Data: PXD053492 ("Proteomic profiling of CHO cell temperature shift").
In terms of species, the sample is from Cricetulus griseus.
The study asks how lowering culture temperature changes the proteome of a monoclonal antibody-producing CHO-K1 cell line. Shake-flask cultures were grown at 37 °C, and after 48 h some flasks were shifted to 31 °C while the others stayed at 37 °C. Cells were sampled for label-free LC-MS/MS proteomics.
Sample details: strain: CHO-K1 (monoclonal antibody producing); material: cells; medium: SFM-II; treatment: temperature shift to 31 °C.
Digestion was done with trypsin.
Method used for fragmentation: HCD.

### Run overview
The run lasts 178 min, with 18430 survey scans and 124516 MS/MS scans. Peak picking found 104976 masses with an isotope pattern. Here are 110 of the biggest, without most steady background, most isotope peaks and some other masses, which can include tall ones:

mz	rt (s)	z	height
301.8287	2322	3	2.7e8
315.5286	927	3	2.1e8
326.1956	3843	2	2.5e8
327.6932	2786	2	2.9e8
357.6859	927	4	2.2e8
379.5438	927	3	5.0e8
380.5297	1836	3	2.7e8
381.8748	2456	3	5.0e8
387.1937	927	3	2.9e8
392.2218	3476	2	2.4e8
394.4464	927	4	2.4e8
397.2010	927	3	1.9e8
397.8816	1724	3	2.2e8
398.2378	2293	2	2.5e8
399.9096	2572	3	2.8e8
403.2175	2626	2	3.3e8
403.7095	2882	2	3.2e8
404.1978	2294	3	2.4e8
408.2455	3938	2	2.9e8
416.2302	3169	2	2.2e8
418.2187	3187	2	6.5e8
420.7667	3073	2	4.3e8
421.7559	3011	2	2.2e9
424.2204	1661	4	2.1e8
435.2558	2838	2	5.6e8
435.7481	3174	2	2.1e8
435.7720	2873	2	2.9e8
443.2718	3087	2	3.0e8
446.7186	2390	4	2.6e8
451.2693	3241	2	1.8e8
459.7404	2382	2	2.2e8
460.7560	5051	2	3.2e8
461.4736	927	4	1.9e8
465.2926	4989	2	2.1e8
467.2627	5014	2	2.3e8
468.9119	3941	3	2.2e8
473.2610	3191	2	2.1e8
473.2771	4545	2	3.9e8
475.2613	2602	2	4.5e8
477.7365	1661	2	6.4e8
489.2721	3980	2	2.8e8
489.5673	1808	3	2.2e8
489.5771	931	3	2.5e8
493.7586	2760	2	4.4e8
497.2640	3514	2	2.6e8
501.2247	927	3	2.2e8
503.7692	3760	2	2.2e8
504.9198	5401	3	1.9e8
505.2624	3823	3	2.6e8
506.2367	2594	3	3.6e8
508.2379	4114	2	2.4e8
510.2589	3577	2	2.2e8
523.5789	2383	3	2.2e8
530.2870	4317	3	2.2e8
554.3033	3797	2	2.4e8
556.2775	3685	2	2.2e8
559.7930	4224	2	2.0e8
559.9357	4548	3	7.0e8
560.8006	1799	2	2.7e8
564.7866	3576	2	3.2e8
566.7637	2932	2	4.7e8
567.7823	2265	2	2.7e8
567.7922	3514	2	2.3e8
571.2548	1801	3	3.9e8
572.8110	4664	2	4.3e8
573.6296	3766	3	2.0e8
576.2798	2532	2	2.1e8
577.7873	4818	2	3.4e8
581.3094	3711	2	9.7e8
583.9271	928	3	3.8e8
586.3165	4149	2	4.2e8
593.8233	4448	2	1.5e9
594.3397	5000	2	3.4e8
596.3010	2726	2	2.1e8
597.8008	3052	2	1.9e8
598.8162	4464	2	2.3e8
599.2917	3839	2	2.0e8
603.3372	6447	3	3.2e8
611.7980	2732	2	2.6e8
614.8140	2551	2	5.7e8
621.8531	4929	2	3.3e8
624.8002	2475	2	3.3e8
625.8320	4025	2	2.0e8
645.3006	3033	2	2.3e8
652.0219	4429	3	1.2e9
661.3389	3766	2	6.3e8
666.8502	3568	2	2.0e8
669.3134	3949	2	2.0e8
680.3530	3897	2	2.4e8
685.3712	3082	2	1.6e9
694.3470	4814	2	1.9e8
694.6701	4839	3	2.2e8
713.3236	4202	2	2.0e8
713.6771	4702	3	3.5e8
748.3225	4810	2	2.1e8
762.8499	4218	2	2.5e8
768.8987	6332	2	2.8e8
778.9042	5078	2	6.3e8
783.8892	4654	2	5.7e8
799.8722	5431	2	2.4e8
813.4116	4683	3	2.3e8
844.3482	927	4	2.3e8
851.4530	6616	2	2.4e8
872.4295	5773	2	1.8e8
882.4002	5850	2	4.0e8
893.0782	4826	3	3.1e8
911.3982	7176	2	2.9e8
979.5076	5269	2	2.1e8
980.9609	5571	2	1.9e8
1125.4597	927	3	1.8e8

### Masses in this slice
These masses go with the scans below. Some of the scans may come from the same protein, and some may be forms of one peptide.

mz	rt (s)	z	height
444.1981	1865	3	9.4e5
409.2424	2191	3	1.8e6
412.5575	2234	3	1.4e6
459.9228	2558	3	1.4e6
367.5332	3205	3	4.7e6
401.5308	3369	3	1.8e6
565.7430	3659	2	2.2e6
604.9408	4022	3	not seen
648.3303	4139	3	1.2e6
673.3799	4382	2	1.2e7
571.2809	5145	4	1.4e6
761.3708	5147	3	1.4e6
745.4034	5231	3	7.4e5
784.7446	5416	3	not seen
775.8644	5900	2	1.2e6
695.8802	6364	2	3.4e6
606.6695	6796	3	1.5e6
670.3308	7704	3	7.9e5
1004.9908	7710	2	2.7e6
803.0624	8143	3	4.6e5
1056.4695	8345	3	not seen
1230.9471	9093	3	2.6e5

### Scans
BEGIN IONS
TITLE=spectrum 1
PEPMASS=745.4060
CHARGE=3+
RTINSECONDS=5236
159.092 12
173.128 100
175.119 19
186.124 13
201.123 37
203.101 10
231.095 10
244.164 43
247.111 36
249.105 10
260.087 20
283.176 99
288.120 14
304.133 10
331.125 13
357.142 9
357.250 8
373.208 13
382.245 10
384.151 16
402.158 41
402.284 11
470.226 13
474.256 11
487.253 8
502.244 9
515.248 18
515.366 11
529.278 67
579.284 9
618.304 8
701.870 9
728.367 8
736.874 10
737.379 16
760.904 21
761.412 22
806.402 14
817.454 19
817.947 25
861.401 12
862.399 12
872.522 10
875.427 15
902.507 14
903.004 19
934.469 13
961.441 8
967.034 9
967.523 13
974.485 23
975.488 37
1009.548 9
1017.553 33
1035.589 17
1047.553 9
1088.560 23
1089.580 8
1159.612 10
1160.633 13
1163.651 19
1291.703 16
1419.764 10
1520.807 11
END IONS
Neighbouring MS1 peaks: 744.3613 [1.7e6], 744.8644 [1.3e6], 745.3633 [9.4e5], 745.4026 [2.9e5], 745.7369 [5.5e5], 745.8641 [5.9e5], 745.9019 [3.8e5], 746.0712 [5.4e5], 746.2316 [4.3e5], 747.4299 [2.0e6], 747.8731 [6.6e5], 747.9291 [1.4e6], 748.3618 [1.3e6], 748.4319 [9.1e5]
Peak identities:
175.119: y1 +R
402.284: y3 +VK
515.366: y4 +I
872.522: y7 +EEV
1035.589: y8 +Y
1163.651: y9 +Q
1291.703: y10 +Q
1419.764: y11 +Q
1520.807: y12 +T
760.904: y12^2+
817.454: y13^2+ +L
902.507: y15^2+ +GL
967.034: y16^2+ +E
1017.553: y17^2+ +T
201.123: b2 +SI
701.870: y11-NH3^2+
470.226: b5-H2O
173.128: a2
288.120: internal TEG
761.412: y12^2+ iso1
903.004: y15^2+ iso1
Leading candidate: SITEGLLTQQQYEEVIVKR - secure
Source protein: Protein Abitram (Abitram, G3H9F6)

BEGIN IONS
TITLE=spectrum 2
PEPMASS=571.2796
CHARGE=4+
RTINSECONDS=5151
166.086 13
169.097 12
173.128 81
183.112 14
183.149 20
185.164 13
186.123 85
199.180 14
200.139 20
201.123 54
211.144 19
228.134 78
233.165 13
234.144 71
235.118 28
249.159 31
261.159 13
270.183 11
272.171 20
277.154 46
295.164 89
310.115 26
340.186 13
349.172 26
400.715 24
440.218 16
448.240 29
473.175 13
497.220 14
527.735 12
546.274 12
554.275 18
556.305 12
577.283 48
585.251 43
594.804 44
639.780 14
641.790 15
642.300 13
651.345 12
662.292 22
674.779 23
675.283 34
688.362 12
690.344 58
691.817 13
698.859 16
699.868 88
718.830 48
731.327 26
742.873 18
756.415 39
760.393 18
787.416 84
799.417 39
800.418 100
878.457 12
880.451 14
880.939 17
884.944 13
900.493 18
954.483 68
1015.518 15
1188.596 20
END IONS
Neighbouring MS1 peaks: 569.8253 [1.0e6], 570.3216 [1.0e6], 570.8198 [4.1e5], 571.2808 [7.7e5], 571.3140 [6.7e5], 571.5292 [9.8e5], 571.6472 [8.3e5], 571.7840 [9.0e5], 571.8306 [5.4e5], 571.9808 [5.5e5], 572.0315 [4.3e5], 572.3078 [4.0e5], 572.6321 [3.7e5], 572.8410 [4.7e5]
Peak identities:
234.144: y2 +SK
349.172: y3 +D
448.240: y4 +V
577.283: y5 +E
787.416: y7 +PL
900.493: y8 +I
1015.518: y9 +D
698.859: y12^2+ +PFH
880.451: y15^2+ +YIS
690.344: y18^3+ +DGH
691.817: b12^2+
166.086: y3-H2O^2+
186.123: a2
310.115: internal DGH
340.186: internal PLE
473.175: internal DGHY
Leading candidate: NVDGHYISPFHDIPLEVDSK - secure
Source protein: inorganic diphosphatase (LOC100756805, A0A8C2M1F1)

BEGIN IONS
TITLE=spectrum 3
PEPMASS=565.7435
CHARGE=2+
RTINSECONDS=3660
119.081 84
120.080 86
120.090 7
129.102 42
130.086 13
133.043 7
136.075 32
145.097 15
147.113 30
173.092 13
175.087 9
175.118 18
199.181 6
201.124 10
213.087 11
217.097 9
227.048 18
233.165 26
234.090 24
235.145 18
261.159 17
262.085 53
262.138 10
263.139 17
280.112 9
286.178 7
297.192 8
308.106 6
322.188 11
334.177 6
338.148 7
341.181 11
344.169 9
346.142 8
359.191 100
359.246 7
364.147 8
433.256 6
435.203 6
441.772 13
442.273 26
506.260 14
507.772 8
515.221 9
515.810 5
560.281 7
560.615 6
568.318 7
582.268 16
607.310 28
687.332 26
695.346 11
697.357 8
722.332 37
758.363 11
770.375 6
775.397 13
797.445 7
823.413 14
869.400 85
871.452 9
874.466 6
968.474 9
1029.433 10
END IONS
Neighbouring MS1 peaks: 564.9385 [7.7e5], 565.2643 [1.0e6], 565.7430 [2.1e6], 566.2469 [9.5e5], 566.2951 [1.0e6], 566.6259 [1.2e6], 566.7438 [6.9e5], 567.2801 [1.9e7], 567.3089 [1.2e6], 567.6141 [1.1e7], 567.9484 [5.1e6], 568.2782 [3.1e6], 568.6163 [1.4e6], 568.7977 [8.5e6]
Peak identities:
147.113: y1 +K
262.138: y2 +D
359.191: y3 +P
506.260: y4 +F
607.310: y5 +T
722.332: y6 +D
869.400: y7 +F
435.203: y7^2+
1029.433: y8 +C(+57.02)
515.221: y8^2+
262.085: b2 +TC(+57.02)
129.102: y1-H2O
130.086: y1-NH3
341.181: y3-H2O
234.090: a2
213.087: internal PD
280.112: internal C(+57.02)F-CO
308.106: internal C(+57.02)F
346.142: internal FDT-H2O
364.147: internal FDT
120.080: imm. F
133.043: imm. C(cam)
Leading candidate: TC(+57.02)FDTFPDK - secure
Source protein: Alpha-1,4 glucan phosphorylase (Pygb, A0A3L7HE11)
Probably co-isolated: AHLMEIQVNGGTVAEK, charge 3, m/z 566.29; its peaks: b3 322.188, b5 582.268, y8 775.397, b7 823.413, y9 874.466

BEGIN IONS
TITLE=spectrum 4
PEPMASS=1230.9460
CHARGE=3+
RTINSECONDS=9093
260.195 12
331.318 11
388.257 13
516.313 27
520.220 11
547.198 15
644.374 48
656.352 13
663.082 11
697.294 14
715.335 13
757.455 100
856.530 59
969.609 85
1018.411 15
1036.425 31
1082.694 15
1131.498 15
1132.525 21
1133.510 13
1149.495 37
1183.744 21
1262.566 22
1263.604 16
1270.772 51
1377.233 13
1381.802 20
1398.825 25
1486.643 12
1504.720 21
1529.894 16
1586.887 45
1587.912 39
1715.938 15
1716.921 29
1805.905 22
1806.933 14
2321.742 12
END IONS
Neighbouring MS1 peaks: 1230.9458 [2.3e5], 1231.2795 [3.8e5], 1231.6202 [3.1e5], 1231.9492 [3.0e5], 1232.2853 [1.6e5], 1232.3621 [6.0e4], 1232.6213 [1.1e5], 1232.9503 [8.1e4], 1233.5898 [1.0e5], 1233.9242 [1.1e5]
Peak identities:
260.195: y2 +LK
388.257: y3 +Q
516.313: y4 +Q
644.374: y5 +Q
757.455: y6 +L
856.530: y7 +V
969.609: y8 +L
1082.694: y9 +I
1183.744: y10 +T
1270.772: y11 +S
1398.825: y12 +Q
1529.894: y13 +M
1586.887: y14 +G
1715.938: y15 +E
547.198: b5
1036.425: b9
1149.495: b10 +I
1262.566: b11 +I
1381.802: y12-NH3
1018.411: b9-H2O
1131.498: b10-H2O
Leading candidate: SSQDELNDFIIQLDEEVEGMQSTILVLQQQLK - secure
Source protein: Pre-mRNA-splicing regulator WTAP (LOC100762035, A0A8C2LIH8)

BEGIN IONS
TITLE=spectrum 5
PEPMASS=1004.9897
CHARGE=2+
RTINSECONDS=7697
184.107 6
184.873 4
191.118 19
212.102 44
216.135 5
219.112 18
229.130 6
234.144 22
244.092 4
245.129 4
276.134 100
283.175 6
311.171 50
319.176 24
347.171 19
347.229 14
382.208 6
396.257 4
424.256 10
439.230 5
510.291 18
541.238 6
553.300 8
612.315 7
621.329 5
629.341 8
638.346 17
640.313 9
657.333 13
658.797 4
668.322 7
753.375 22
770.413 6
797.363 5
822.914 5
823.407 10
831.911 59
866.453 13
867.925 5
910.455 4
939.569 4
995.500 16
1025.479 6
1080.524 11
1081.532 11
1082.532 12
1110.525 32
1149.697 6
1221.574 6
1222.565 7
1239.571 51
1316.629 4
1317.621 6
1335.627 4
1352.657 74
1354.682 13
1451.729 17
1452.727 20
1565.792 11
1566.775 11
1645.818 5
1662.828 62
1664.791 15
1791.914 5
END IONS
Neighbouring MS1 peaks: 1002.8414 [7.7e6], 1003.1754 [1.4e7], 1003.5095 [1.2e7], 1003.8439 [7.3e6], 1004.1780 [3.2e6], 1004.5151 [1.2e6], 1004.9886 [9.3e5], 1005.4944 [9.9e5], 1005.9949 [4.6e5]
Peak identities:
234.144: y2 +SK
347.229: y3 +L
510.291: y4 +Y
638.346: y5 +Q
753.375: y6 +D
866.453: y7 +I
995.500: y8 +E
1110.525: y9 +D
1239.571: y10 +E
1352.657: y11 +L
1451.729: y12 +V
1662.828: y14 +PN
831.911: y14^2+
219.112: b2 +AF
276.134: b3 +G
347.171: b4 +A
657.333: b7 +PNV
770.413: b8 +L
216.135: y2-H2O
621.329: y5-NH3
1221.574: y10-H2O
1335.627: y11-NH3
668.322: y11-NH3^2+
822.914: y14-H2O^2+
823.407: y14-NH3^2+
541.238: b6-NH3
640.313: b7-NH3
191.118: a2
319.176: a4
629.341: a7
184.107: internal PN-CO
212.102: internal PN
244.092: internal DQ
311.171: internal PNV
382.208: internal APNV
424.256: internal PNVL
553.300: internal PNVLE
1452.727: y12 iso1
Leading candidate: AFGAPNVLEDEIDQYLSK - secure
Source protein: Nuclear protein localization protein 4 homolog (Nploc4, A0A8C2LCJ9)

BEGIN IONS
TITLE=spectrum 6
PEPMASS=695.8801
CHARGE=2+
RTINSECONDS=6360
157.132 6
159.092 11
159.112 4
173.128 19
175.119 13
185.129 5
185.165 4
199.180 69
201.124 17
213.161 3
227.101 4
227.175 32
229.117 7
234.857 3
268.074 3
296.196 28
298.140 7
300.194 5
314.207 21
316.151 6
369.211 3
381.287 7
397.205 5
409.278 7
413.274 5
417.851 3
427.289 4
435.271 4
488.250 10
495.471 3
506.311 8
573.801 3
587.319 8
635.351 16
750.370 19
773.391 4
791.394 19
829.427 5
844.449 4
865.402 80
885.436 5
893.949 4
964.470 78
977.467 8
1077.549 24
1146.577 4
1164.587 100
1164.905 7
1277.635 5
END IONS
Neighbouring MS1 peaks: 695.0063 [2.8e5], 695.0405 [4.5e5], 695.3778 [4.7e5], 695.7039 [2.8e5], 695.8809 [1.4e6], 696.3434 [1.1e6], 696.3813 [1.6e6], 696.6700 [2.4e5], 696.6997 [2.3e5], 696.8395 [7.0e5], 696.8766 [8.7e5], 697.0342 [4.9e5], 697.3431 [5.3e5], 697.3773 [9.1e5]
Peak identities:
175.119: y1 +R
435.271: y3 +FI
506.311: y4 +A
635.351: y5 +E
750.370: y6 +D
865.402: y7 +D
964.470: y8 +V
1077.549: y9 +L
1164.587: y10 +S
227.175: b2 +LL
314.207: b3 +S
427.289: b4 +L
1146.577: y10-H2O
573.801: y10-H2O^2+
296.196: b3-H2O
409.278: b4-H2O
199.180: a2
173.128: internal LS-CO
185.165: internal LV-CO
201.124: internal LS
213.161: internal LV
300.194: internal SLV
413.274: internal LSLV
Leading candidate: LLSLVDDEAFIR - secure
Source protein: Alpha-1,4 glucan phosphorylase (Pygb, A0A3L7HE11)

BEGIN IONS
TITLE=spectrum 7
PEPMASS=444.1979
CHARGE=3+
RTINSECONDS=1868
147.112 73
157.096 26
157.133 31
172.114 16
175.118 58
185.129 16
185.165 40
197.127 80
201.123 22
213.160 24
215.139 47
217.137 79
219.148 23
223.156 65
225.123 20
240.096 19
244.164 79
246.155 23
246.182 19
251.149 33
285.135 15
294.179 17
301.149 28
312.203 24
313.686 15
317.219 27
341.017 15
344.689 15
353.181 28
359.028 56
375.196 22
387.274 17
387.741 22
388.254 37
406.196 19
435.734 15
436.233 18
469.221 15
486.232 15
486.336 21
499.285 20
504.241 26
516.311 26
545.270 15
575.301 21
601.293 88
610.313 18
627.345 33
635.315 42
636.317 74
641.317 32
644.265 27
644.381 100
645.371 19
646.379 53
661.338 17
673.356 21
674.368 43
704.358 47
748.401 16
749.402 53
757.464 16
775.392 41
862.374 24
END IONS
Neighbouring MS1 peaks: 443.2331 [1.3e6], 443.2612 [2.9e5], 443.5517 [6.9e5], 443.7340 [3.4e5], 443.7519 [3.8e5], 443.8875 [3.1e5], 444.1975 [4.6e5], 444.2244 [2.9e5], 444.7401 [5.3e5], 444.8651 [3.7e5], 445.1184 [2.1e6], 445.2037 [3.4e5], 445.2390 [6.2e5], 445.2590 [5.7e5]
Peak identities:
175.118: y1 +R
246.155: y2 +A
375.196: y3 +E
504.241: y4 +E
601.293: y5 +P
301.149: y5^2+
862.374: y7 +C(+57.02)T
469.221: b4
486.232: y4-H2O
157.096: a2
Leading candidate: SPFHC(+57.02)TPEEAR - secure
Source protein: inorganic diphosphatase (LOC100756805, A0A8C2M1F1)

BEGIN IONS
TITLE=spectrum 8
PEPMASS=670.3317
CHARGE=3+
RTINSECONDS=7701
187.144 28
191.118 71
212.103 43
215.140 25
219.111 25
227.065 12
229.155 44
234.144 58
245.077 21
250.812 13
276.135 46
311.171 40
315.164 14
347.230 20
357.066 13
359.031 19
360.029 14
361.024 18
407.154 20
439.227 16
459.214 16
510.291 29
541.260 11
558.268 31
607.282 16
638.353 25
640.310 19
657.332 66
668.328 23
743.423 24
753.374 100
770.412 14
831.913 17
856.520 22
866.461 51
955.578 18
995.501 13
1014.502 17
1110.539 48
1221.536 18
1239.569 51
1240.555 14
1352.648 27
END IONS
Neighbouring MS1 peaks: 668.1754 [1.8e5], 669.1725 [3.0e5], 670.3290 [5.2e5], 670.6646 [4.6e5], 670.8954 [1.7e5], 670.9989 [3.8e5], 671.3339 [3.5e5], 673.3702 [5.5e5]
The same neutral mass as scan 5, in a different charge state and at about the same time. The peaks in common include scan 5's y5, y6, y7, y8, y9, y10, y11 and y14^2+.
Peak identities:
234.144: y2 +SK
347.230: y3 +L
510.291: y4 +Y
638.353: y5 +Q
753.374: y6 +D
866.461: y7 +I
995.501: y8 +E
1110.539: y9 +D
1239.569: y10 +E
1352.648: y11 +L
831.913: y14^2+ +PNV
219.111: b2 +AF
276.135: b3 +G
558.268: b6 +APN
657.332: b7 +V
770.412: b8 +L
1014.502: b10 +ED
311.171: y5-NH3^2+
668.328: y11-NH3^2+
640.310: b7-NH3
191.118: a2
212.103: internal PN
227.065: internal ED-H2O
245.077: internal ED
407.154: internal DQY
Leading candidate: AFGAPNVLEDEIDQYLSK - secure
Source protein: Nuclear protein localization protein 4 homolog (Nploc4, A0A8C2LCJ9)

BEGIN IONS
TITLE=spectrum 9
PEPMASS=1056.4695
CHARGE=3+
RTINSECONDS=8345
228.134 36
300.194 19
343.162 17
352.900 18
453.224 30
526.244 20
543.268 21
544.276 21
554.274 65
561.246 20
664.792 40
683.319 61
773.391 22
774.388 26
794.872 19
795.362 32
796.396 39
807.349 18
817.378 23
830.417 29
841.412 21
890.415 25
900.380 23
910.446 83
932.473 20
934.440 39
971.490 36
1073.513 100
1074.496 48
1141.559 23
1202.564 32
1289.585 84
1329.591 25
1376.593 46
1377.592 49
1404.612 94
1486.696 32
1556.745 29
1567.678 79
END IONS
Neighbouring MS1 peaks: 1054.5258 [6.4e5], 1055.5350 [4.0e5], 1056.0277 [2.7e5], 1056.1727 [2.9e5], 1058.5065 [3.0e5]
Peak identities:
453.224: y3 +FMR
554.274: y4 +T
683.319: y5 +E
796.396: y6 +L
910.446: y7 +N
1073.513: y8 +Y
1202.564: y9 +E
1289.585: y10 +S
1404.612: y11 +D
1567.678: y12 +Y
300.194: b3 +SVL
543.268: b5 +EN
971.490: b9
526.244: b5-NH3
228.134: internal NL
Leading candidate: SVLENLSDLWDAEQYDSEYNLETFMR - secure
Source protein: TATA-binding protein-associated factor 172 isoform X2 (Btaf1, A0A9J7FNB1)

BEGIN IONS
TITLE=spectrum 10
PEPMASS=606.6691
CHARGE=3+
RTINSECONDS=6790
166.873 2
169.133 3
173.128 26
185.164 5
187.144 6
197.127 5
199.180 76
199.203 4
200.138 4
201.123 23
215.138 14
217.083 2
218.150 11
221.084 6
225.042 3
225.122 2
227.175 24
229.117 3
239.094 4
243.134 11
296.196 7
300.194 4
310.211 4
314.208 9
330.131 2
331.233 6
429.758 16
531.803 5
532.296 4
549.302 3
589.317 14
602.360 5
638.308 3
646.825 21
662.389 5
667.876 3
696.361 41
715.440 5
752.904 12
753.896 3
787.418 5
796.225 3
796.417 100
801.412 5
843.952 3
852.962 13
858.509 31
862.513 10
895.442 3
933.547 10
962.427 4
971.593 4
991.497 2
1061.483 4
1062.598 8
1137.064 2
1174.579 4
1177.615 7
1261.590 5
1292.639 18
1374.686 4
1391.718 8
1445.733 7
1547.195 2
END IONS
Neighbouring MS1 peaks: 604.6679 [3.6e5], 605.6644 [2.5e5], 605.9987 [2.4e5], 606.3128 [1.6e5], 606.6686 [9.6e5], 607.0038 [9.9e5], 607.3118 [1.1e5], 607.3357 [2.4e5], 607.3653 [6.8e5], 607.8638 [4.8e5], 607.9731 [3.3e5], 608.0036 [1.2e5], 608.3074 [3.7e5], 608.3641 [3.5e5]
Against scan 6, the neutral mass is about 427.24 Da heavier. The peaks in common include that scan's b2 and b3. Shifted by that mass: that scan's y1 to 602.360 (y5 here), y3 to 862.513 (y7 here), y4 to 933.547 (y8 here), y5 to 1062.598 (y9 here), y6 to 1177.615 (y10 here).
Peak identities:
218.150: y2 +AK
331.233: y3 +I
602.360: y5 +RD
715.440: y6 +I
862.513: y7 +F
933.547: y8 +A
1062.598: y9 +E
531.803: y9^2+
1177.615: y10 +D
589.317: y10^2+
1292.639: y11 +D
646.825: y11^2+
1391.718: y12 +V
696.361: y12^2+
752.904: y13^2+ +L
796.417: y14^2+ +S
852.962: y15^2+ +L
227.175: b2 +LL
314.208: b3 +S
200.138: y2-H2O
201.123: y2-NH3
638.308: y11-NH3^2+
1374.686: y12-NH3
787.418: y14-H2O^2+
843.952: y15-H2O^2+
296.196: b3-H2O
199.180: a2
229.117: internal DI
300.194: internal SLV
330.131: internal VDD
Leading candidate: LLSLVDDEAFIRDIAK - secure
Source protein: Alpha-1,4 glucan phosphorylase (Pygb, A0A3L7HE11)
Probably co-isolated: ELLPVLISAMK, charge 2, m/z 607.36; its peaks: b2 243.134, y5 549.302, y6 662.389, y8 858.509, y9 971.593

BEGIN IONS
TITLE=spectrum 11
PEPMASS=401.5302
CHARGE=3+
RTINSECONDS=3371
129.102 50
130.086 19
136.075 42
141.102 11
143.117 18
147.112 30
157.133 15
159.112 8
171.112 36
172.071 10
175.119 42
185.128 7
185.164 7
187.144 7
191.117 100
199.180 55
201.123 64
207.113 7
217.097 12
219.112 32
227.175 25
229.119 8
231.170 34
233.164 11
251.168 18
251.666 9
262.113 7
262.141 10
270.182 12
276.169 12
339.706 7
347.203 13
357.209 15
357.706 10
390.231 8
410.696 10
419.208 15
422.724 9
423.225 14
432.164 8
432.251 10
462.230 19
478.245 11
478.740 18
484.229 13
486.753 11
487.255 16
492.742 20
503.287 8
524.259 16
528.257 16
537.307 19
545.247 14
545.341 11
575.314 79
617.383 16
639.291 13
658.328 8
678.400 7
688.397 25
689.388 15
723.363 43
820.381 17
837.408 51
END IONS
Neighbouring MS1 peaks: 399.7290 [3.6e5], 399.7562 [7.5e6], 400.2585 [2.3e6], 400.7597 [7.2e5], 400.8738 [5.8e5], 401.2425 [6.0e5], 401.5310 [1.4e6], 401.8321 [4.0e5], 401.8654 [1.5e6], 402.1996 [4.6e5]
Peak identities:
147.112: y1 +K
262.141: y2 +D
390.231: y3 +K
537.307: y4 +F
723.363: y6 +GE
837.408: y7 +N
419.208: y7^2+
492.742: y8^2+ +F
528.257: y9^2+ +A
219.112: b2 +FA
129.102: y1-H2O
130.086: y1-NH3
820.381: y7-NH3
410.696: y7-NH3^2+
484.229: y8-NH3^2+
462.230: b8-H2O^2+
191.117: a2
Leading candidate: FAFNGEFKDK - secure
Source protein: inorganic diphosphatase (LOC100756805, A0A8C2M1F1)

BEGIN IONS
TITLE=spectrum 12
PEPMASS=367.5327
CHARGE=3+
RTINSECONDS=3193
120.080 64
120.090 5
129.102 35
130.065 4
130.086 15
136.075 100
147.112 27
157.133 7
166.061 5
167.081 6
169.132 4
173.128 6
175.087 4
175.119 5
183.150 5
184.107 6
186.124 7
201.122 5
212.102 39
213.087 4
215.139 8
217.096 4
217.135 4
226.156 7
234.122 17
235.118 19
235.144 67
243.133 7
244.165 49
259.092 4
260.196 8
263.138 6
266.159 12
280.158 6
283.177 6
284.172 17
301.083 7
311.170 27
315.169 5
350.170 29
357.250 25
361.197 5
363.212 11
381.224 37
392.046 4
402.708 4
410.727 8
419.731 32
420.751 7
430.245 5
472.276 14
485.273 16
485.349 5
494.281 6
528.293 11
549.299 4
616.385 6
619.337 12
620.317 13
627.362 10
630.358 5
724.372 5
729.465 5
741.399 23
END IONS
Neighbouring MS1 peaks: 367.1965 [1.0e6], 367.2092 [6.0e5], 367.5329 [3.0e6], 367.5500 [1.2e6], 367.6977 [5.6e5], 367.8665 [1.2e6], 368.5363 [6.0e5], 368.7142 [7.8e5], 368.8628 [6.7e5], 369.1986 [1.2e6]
Peak identities:
147.112: y1 +K
284.172: y2 +H
381.224: y3 +P
528.293: y4 +F
627.362: y5 +V
741.399: y6 +N
419.731: y7^2+ +P
280.158: y7^3+
263.138: b2 +YV
129.102: y1-H2O
130.086: y1-NH3
266.159: y2-H2O
363.212: y3-H2O
724.372: y6-NH3
235.144: a2
184.107: internal PN-CO
212.102: internal PN
235.118: internal PH
311.170: internal VPN
120.080: imm. F
136.075: imm. Y
Leading candidate: YVPNVFPHK - secure
Source protein: inorganic diphosphatase (LOC100756805, A0A8C2M1F1)

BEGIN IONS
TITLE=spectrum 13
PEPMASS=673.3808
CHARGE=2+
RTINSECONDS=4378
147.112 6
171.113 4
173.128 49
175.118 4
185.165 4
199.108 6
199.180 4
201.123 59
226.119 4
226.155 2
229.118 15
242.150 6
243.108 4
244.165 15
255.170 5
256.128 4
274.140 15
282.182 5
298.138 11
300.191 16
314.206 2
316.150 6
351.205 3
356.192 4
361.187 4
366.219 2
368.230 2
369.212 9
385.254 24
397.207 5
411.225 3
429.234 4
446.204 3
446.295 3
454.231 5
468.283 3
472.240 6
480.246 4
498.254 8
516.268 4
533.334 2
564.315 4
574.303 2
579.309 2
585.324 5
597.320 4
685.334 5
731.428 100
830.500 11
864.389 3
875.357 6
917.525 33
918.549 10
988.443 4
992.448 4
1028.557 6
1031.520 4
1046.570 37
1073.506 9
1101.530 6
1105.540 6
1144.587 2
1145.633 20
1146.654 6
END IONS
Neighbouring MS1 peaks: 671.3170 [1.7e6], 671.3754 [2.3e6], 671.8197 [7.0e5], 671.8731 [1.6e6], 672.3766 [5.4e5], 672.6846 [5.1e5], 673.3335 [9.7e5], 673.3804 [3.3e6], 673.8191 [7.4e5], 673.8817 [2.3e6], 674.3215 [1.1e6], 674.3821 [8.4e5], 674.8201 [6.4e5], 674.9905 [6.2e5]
Peak identities:
147.112: y1 +K
446.295: y4 +SVI
533.334: y5 +S
731.428: y7 +PT
366.219: y7^2+
830.500: y8 +V
917.525: y9 +S
1046.570: y10 +E
1145.633: y11 +V
201.123: b2 +SL
300.191: b3 +V
429.234: b4 +E
516.268: b5 +S
1028.557: y10-H2O
564.315: y11-H2O^2+
282.182: b3-H2O
411.225: b4-H2O
498.254: b5-H2O
597.320: b6-H2O
173.128: a2
171.113: internal PT-CO
199.108: internal PT
229.118: internal VE
256.128: internal SSV-H2O
274.140: internal SSV
298.138: internal VES-H2O
316.150: internal VES
472.240: internal PTSSV
585.324: internal PTSSVI
Leading candidate: SLVESVPTSSVIK - secure
Source protein: inorganic diphosphatase (LOC100756805, A0A8C2M1F1)

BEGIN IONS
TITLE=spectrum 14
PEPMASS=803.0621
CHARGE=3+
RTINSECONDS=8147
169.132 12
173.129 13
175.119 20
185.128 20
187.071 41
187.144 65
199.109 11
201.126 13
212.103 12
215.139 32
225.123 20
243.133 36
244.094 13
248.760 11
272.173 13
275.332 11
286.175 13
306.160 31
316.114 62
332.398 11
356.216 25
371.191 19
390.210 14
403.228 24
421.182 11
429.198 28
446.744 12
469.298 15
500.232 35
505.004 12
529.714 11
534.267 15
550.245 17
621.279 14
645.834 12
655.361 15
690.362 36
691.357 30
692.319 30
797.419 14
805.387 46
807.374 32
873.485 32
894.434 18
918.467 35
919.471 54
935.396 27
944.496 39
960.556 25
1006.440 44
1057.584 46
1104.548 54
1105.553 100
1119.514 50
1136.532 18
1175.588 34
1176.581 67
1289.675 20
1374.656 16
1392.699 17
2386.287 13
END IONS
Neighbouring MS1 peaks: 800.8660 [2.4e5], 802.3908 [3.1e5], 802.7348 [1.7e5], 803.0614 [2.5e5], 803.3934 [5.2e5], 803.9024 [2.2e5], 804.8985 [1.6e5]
Peak identities:
175.119: y1 +R
390.210: y3 +SQ
550.245: y4 +C(+57.02)
621.279: y5 +A
692.319: y6 +A
935.396: y8 +QD
1006.440: y9 +A
1119.514: y10 +L
243.133: b2 +IE
371.191: b3 +Q
1104.548: b9
1175.588: b10 +A
225.123: b2-H2O
215.139: a2
Leading candidate: IEQLFEVMNAILAQDAAC(+57.02)SQR - secure
Source protein: DNA-dependent protein kinase catalytic subunit (Prkdc, A0A9J7FV80)

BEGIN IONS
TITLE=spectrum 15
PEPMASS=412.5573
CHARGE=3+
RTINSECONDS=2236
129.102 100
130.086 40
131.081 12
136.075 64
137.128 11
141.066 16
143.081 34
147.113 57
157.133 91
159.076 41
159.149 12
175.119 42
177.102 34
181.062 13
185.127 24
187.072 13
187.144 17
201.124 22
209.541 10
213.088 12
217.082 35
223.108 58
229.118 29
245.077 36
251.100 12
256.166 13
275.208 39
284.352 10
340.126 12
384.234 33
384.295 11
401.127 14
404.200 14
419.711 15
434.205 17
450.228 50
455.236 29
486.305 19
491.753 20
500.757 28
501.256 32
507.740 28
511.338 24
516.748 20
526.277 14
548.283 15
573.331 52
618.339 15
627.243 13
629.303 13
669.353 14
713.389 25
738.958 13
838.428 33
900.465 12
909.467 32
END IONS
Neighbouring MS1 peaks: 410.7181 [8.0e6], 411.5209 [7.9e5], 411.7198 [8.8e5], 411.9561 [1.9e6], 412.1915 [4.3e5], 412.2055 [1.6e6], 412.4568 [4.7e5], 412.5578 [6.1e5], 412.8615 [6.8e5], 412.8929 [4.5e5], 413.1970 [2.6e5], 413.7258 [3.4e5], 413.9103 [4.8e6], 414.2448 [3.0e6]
Peak identities:
147.113: y1 +K
618.339: y6
838.428: y8 +GY
419.711: y8^2+
909.467: y9 +A
455.236: y9^2+
526.277: y11^2+ +AA
185.127: b2 +AL
256.166: b3 +A
129.102: y1-H2O
130.086: y1-NH3
157.133: a2
136.075: imm. Y
Leading candidate: ALAAAGYDGLVSK - secure
Source protein: a variant or close relative of Histone H2A type 1 (I79_008702, G3HDT6)

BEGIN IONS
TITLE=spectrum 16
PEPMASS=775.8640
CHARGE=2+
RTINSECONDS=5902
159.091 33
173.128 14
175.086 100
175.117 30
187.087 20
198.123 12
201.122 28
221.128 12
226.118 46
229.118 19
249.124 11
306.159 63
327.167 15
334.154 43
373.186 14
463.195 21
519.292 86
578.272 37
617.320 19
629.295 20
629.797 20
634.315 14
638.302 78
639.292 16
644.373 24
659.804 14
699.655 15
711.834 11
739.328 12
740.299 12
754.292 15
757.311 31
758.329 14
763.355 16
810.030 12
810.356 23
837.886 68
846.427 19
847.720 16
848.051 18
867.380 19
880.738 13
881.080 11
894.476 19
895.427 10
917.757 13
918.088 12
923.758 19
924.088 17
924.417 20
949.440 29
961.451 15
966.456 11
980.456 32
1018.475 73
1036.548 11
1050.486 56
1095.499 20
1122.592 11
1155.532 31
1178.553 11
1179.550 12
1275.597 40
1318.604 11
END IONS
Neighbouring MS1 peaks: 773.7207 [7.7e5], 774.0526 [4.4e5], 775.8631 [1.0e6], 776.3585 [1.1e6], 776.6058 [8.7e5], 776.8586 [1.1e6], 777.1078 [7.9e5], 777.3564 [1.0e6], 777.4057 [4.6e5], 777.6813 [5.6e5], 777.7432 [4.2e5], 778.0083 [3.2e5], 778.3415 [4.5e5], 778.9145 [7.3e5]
Peak identities:
519.292: y4
634.315: y5 +D
763.355: y6 +E
949.440: y7 +W
1050.486: y8 +T
1178.553: y9 +Q
1275.597: y10 +P
638.302: y10^2+
711.834: y11^2+ +F
373.186: b4
629.295: y10-H2O^2+
327.167: internal PQT
757.311: internal PQTWED
159.091: imm. W
629.797: y10-H2O^2+ iso1
1179.550: y9 iso1
Leading candidate: GAFPQTWEDPFQK - secure
Source protein: inorganic diphosphatase (LOC100756805, A0A8C2M1F1)

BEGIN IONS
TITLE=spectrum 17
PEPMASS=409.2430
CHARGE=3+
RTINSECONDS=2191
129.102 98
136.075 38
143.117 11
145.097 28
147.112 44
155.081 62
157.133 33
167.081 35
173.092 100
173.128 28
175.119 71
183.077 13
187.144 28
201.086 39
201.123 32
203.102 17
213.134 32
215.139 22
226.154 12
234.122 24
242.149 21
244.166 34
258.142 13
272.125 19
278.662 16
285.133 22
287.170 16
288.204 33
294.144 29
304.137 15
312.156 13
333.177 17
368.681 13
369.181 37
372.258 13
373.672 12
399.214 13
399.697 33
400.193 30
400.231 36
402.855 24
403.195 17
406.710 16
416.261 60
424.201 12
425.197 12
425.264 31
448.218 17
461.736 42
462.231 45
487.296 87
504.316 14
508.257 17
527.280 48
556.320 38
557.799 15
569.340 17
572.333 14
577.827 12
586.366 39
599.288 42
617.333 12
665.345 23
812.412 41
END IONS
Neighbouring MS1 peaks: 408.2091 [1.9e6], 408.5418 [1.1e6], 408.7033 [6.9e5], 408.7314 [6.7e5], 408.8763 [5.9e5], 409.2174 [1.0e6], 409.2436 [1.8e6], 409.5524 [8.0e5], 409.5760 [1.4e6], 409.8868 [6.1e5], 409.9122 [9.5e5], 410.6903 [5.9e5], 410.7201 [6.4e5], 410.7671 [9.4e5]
Peak identities: nothing assigned
Leading candidate: not identified

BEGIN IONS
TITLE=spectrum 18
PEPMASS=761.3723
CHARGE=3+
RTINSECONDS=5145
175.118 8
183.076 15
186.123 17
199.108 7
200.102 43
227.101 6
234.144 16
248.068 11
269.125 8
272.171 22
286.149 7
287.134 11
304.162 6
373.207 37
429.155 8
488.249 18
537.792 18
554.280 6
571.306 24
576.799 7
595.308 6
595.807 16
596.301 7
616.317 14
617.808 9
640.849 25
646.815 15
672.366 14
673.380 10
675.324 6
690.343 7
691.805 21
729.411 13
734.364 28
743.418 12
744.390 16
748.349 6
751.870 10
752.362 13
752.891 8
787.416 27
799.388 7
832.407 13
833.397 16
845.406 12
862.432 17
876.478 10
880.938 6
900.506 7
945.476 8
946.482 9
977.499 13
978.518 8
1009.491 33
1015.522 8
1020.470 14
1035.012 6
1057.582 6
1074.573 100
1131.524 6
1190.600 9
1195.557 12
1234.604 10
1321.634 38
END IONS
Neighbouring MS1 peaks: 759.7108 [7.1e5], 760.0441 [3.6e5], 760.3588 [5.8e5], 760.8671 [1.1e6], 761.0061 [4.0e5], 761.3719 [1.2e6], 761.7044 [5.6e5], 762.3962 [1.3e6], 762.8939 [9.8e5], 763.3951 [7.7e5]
Same neutral mass as scan 2, at another charge and at about the same time. Recurring here: scan 2's b12^2+, y2, y7, y8 and y9.
Peak identities:
234.144: y2 +SK
787.416: y7
900.506: y8 +I
1015.522: y9 +D
576.799: y10^2+ +H
977.499: y17^2+
1035.012: y18^2+ +D
799.388: b7
691.805: b12^2+
748.349: b13^2+ +I
672.366: y6-H2O
690.343: y12-NH3^2+
186.123: a2
Leading candidate: NVDGHYISPFHDIPLEVDSK - probable
Source protein: inorganic diphosphatase (LOC100756805, A0A8C2M1F1)
Probably co-isolated: AQSC(+57.02)PTFLC(+57.02)ALPR, charge 2, m/z 760.86; its peaks: y1 175.118, b2 200.102, y2 272.171, b3 287.134, y6 729.411, y7 876.478, y9 1074.573, y10 1234.604, y11 1321.634

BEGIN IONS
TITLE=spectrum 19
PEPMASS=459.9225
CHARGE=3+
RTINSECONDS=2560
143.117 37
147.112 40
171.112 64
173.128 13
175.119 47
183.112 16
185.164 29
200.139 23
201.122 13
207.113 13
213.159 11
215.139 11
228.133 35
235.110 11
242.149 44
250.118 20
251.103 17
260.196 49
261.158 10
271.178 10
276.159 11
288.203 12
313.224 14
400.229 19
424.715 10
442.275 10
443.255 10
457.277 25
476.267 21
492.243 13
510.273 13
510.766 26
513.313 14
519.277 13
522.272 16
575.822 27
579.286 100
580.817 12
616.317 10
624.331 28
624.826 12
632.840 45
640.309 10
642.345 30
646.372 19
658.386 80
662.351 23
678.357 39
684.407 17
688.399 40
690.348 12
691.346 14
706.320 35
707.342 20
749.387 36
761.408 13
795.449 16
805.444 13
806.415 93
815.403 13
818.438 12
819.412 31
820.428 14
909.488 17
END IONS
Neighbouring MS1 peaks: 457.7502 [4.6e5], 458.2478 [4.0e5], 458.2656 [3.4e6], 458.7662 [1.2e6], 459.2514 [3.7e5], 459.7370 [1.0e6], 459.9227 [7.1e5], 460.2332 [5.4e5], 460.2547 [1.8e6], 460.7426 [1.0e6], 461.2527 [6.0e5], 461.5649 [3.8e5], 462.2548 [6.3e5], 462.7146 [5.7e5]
Peak identities:
175.119: y1 +R
288.203: y2 +L
658.386: y6
795.449: y7 +H
909.488: y8 +N
519.277: y9^2+ +Q
575.822: y10^2+ +I
632.840: y11^2+ +N
228.133: b2 +IN
271.178: y2-NH3
442.275: y4-H2O
510.766: y9-NH3^2+
624.331: y11-NH3^2+
200.139: a2
313.224: a3
Leading candidate: INIQNHPTTALR - secure
Source protein: Inositol polyphosphate 5-phosphatase OCRL (Ocrl, A0A8C2M2J4)

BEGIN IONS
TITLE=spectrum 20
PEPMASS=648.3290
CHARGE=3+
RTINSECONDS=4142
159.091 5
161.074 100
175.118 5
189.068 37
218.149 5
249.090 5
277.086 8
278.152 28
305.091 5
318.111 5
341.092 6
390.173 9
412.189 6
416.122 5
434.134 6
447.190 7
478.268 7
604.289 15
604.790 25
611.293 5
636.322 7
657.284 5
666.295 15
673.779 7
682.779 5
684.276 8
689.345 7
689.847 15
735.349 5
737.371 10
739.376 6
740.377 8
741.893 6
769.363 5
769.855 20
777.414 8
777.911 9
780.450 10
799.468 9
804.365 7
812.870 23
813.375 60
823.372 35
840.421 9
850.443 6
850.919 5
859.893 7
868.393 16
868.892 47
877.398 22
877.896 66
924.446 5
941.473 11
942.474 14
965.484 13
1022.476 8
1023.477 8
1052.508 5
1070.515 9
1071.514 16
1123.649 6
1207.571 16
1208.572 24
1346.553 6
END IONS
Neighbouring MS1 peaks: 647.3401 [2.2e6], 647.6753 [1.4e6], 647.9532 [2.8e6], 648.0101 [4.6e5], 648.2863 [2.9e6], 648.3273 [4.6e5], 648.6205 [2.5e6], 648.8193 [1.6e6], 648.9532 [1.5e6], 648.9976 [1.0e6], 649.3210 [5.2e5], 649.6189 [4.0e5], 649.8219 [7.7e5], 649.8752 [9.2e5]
Peak identities:
218.149: y2 +AK
799.468: y7
1123.649: y10 +PLN
777.414: y14^2+
277.086: b2 +M(+15.99)E
390.173: b3 +I
249.090: a2
777.911: y14^2+ iso1
Leading candidate: M(+15.99)EIATEEPLNPIKQDAK - probable
Source protein: inorganic diphosphatase (LOC100756805, A0A8C2M1F1)

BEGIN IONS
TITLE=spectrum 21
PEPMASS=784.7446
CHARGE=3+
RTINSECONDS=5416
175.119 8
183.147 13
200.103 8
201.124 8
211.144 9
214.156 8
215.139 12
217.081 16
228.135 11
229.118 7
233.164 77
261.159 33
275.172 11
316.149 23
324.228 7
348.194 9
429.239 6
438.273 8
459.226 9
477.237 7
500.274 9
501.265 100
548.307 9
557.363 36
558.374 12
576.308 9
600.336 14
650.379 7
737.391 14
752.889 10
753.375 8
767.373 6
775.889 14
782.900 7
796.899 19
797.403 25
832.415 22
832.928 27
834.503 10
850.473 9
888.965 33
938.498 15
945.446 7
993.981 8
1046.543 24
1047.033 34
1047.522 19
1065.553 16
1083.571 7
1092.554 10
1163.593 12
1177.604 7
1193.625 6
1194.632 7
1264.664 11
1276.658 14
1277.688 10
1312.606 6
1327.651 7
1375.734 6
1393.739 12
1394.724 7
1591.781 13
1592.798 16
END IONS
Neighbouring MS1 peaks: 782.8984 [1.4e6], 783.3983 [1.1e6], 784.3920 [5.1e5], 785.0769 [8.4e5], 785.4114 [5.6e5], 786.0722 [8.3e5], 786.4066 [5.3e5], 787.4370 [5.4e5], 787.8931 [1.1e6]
Peak identities:
275.172: y2 +QK
501.265: y4 +PE
600.336: y5 +V
737.391: y6 +H
850.473: y7 +L
1065.553: y9 +SQ
1193.625: y10 +Q
1264.664: y11 +A
1592.798: y14 +AQE
796.899: y14^2+
832.415: y15^2+ +A
888.965: y16^2+ +L
938.498: y17^2+ +V
1046.543: y19^2+ +SE
261.159: b2 +FL
348.194: b3 +S
477.237: b4 +E
576.308: b5 +V
459.226: b4-H2O
233.164: a2
548.307: a5
200.103: internal AQ
201.124: internal LS
217.081: internal SE
229.118: internal EV
316.149: internal SEV
797.403: y14^2+ iso1
1194.632: y10 iso1
Leading candidate: FLSEVLAAQEAQSQLHVPEQK - secure
Source protein: Inositol polyphosphate 5-phosphatase OCRL (Ocrl, A0A8C2M2J4)

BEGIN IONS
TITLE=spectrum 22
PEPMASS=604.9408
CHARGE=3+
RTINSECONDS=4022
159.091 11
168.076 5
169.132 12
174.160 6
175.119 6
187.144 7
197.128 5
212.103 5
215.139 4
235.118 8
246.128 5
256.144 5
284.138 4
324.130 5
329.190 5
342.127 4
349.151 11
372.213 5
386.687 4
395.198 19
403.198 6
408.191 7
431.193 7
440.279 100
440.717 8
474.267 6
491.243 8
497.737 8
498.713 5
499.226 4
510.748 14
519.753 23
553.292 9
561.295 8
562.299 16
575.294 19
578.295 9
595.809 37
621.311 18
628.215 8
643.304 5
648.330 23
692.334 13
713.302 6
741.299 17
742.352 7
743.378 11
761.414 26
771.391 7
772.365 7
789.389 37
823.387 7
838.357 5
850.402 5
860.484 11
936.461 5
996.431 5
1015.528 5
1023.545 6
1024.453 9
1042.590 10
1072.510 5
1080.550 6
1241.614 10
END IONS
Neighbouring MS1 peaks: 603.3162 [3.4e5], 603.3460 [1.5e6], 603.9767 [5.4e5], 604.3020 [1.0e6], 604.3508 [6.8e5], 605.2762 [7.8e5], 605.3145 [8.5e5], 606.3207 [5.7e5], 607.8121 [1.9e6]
Peak identities:
408.191: y3 +C(+57.02)TK
578.295: y5 +GI
692.334: y6 +N
789.389: y7 +P
395.198: y7^2+
1072.510: y9 +PW
628.215: b6
741.299: b7 +L
838.357: b8 +P
771.391: y7-H2O
772.365: y7-NH3
386.687: y7-NH3^2+
713.302: a7
324.130: internal EGH
159.091: imm. W
Leading candidate: SGC(+57.02)EGHLPWPNGIC(+57.02)TK - probable
Source protein: Nuclear protein localization protein 4 homolog (Nploc4, A0A8C2LCJ9)
Probably co-isolated: QGYVLSSIEGR, charge 2, m/z 604.82; its peaks: y1 175.119, b3 349.151, y4 474.267, y5 561.295, b6 648.330, y7 761.414, y8 860.484, y9 1023.545

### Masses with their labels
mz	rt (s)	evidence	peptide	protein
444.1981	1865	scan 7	SPFHC(+57.02)TPEEAR	inorganic diphosphatase (A0A8C2M1F1)
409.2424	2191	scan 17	unlabelled	-
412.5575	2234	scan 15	ALAAAGYDGLVSK	a variant or close relative of Histone H2A type 1 (G3HDT6)
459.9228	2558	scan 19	INIQNHPTTALR	Ocrl
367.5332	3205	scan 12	YVPNVFPHK	inorganic diphosphatase (A0A8C2M1F1)
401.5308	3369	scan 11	FAFNGEFKDK	inorganic diphosphatase (A0A8C2M1F1)
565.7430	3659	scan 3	TC(+57.02)FDTFPDK	Pygb
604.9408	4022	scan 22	SGC(+57.02)EGHLPWPNGIC(+57.02)TK	Nploc4
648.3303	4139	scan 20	M(+15.99)EIATEEPLNPIKQDAK	inorganic diphosphatase (A0A8C2M1F1)
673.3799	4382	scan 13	SLVESVPTSSVIK	inorganic diphosphatase (A0A8C2M1F1)
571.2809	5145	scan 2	NVDGHYISPFHDIPLEVDSK	inorganic diphosphatase (A0A8C2M1F1)
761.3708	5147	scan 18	NVDGHYISPFHDIPLEVDSK	inorganic diphosphatase (A0A8C2M1F1)
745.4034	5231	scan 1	SITEGLLTQQQYEEVIVKR	Abitram
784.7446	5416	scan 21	FLSEVLAAQEAQSQLHVPEQK	Ocrl
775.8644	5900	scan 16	GAFPQTWEDPFQK	inorganic diphosphatase (A0A8C2M1F1)
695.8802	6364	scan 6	LLSLVDDEAFIR	Pygb
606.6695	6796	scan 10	LLSLVDDEAFIRDIAK	Pygb
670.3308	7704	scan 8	AFGAPNVLEDEIDQYLSK	Nploc4
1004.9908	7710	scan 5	AFGAPNVLEDEIDQYLSK	Nploc4
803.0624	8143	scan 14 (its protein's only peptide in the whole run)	IEQLFEVMNAILAQDAAC(+57.02)SQR	Prkdc (rests on one peptide)
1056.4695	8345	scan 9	SVLENLSDLWDAEQYDSEYNLETFMR	Btaf1
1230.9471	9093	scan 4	SSQDELNDFIIQLDEEVEGMQSTILVLQQQLK	Pre-mRNA-splicing regulator WTAP (A0A8C2LIH8)

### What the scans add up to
- Scans 2, 7, 11, 12, 13, 16, 18 and 20: 7 peptides of inorganic diphosphatase (LOC100756805, A0A8C2M1F1). These scans cover residues 49-68, 101-117, 123-131, 138-150, 247-256 and 293-316 of its 329 residues.
- Scans 3, 6 and 10: 3 peptides of Alpha-1,4 glucan phosphorylase (Pygb, A0A3L7HE11). These scans cover residues 325-333 and 522-537 of its 843 residues.
- Scans 5, 8 and 22: 2 peptides of Nuclear protein localization protein 4 homolog (Nploc4, A0A8C2LCJ9). These scans cover residues 99-116 and 192-207 of its 608 residues.
- Scans 19 and 21: 2 peptides of Inositol polyphosphate 5-phosphatase OCRL (Ocrl, A0A8C2M2J4). These scans cover residues 107-127 and 163-174 of its 900 residues.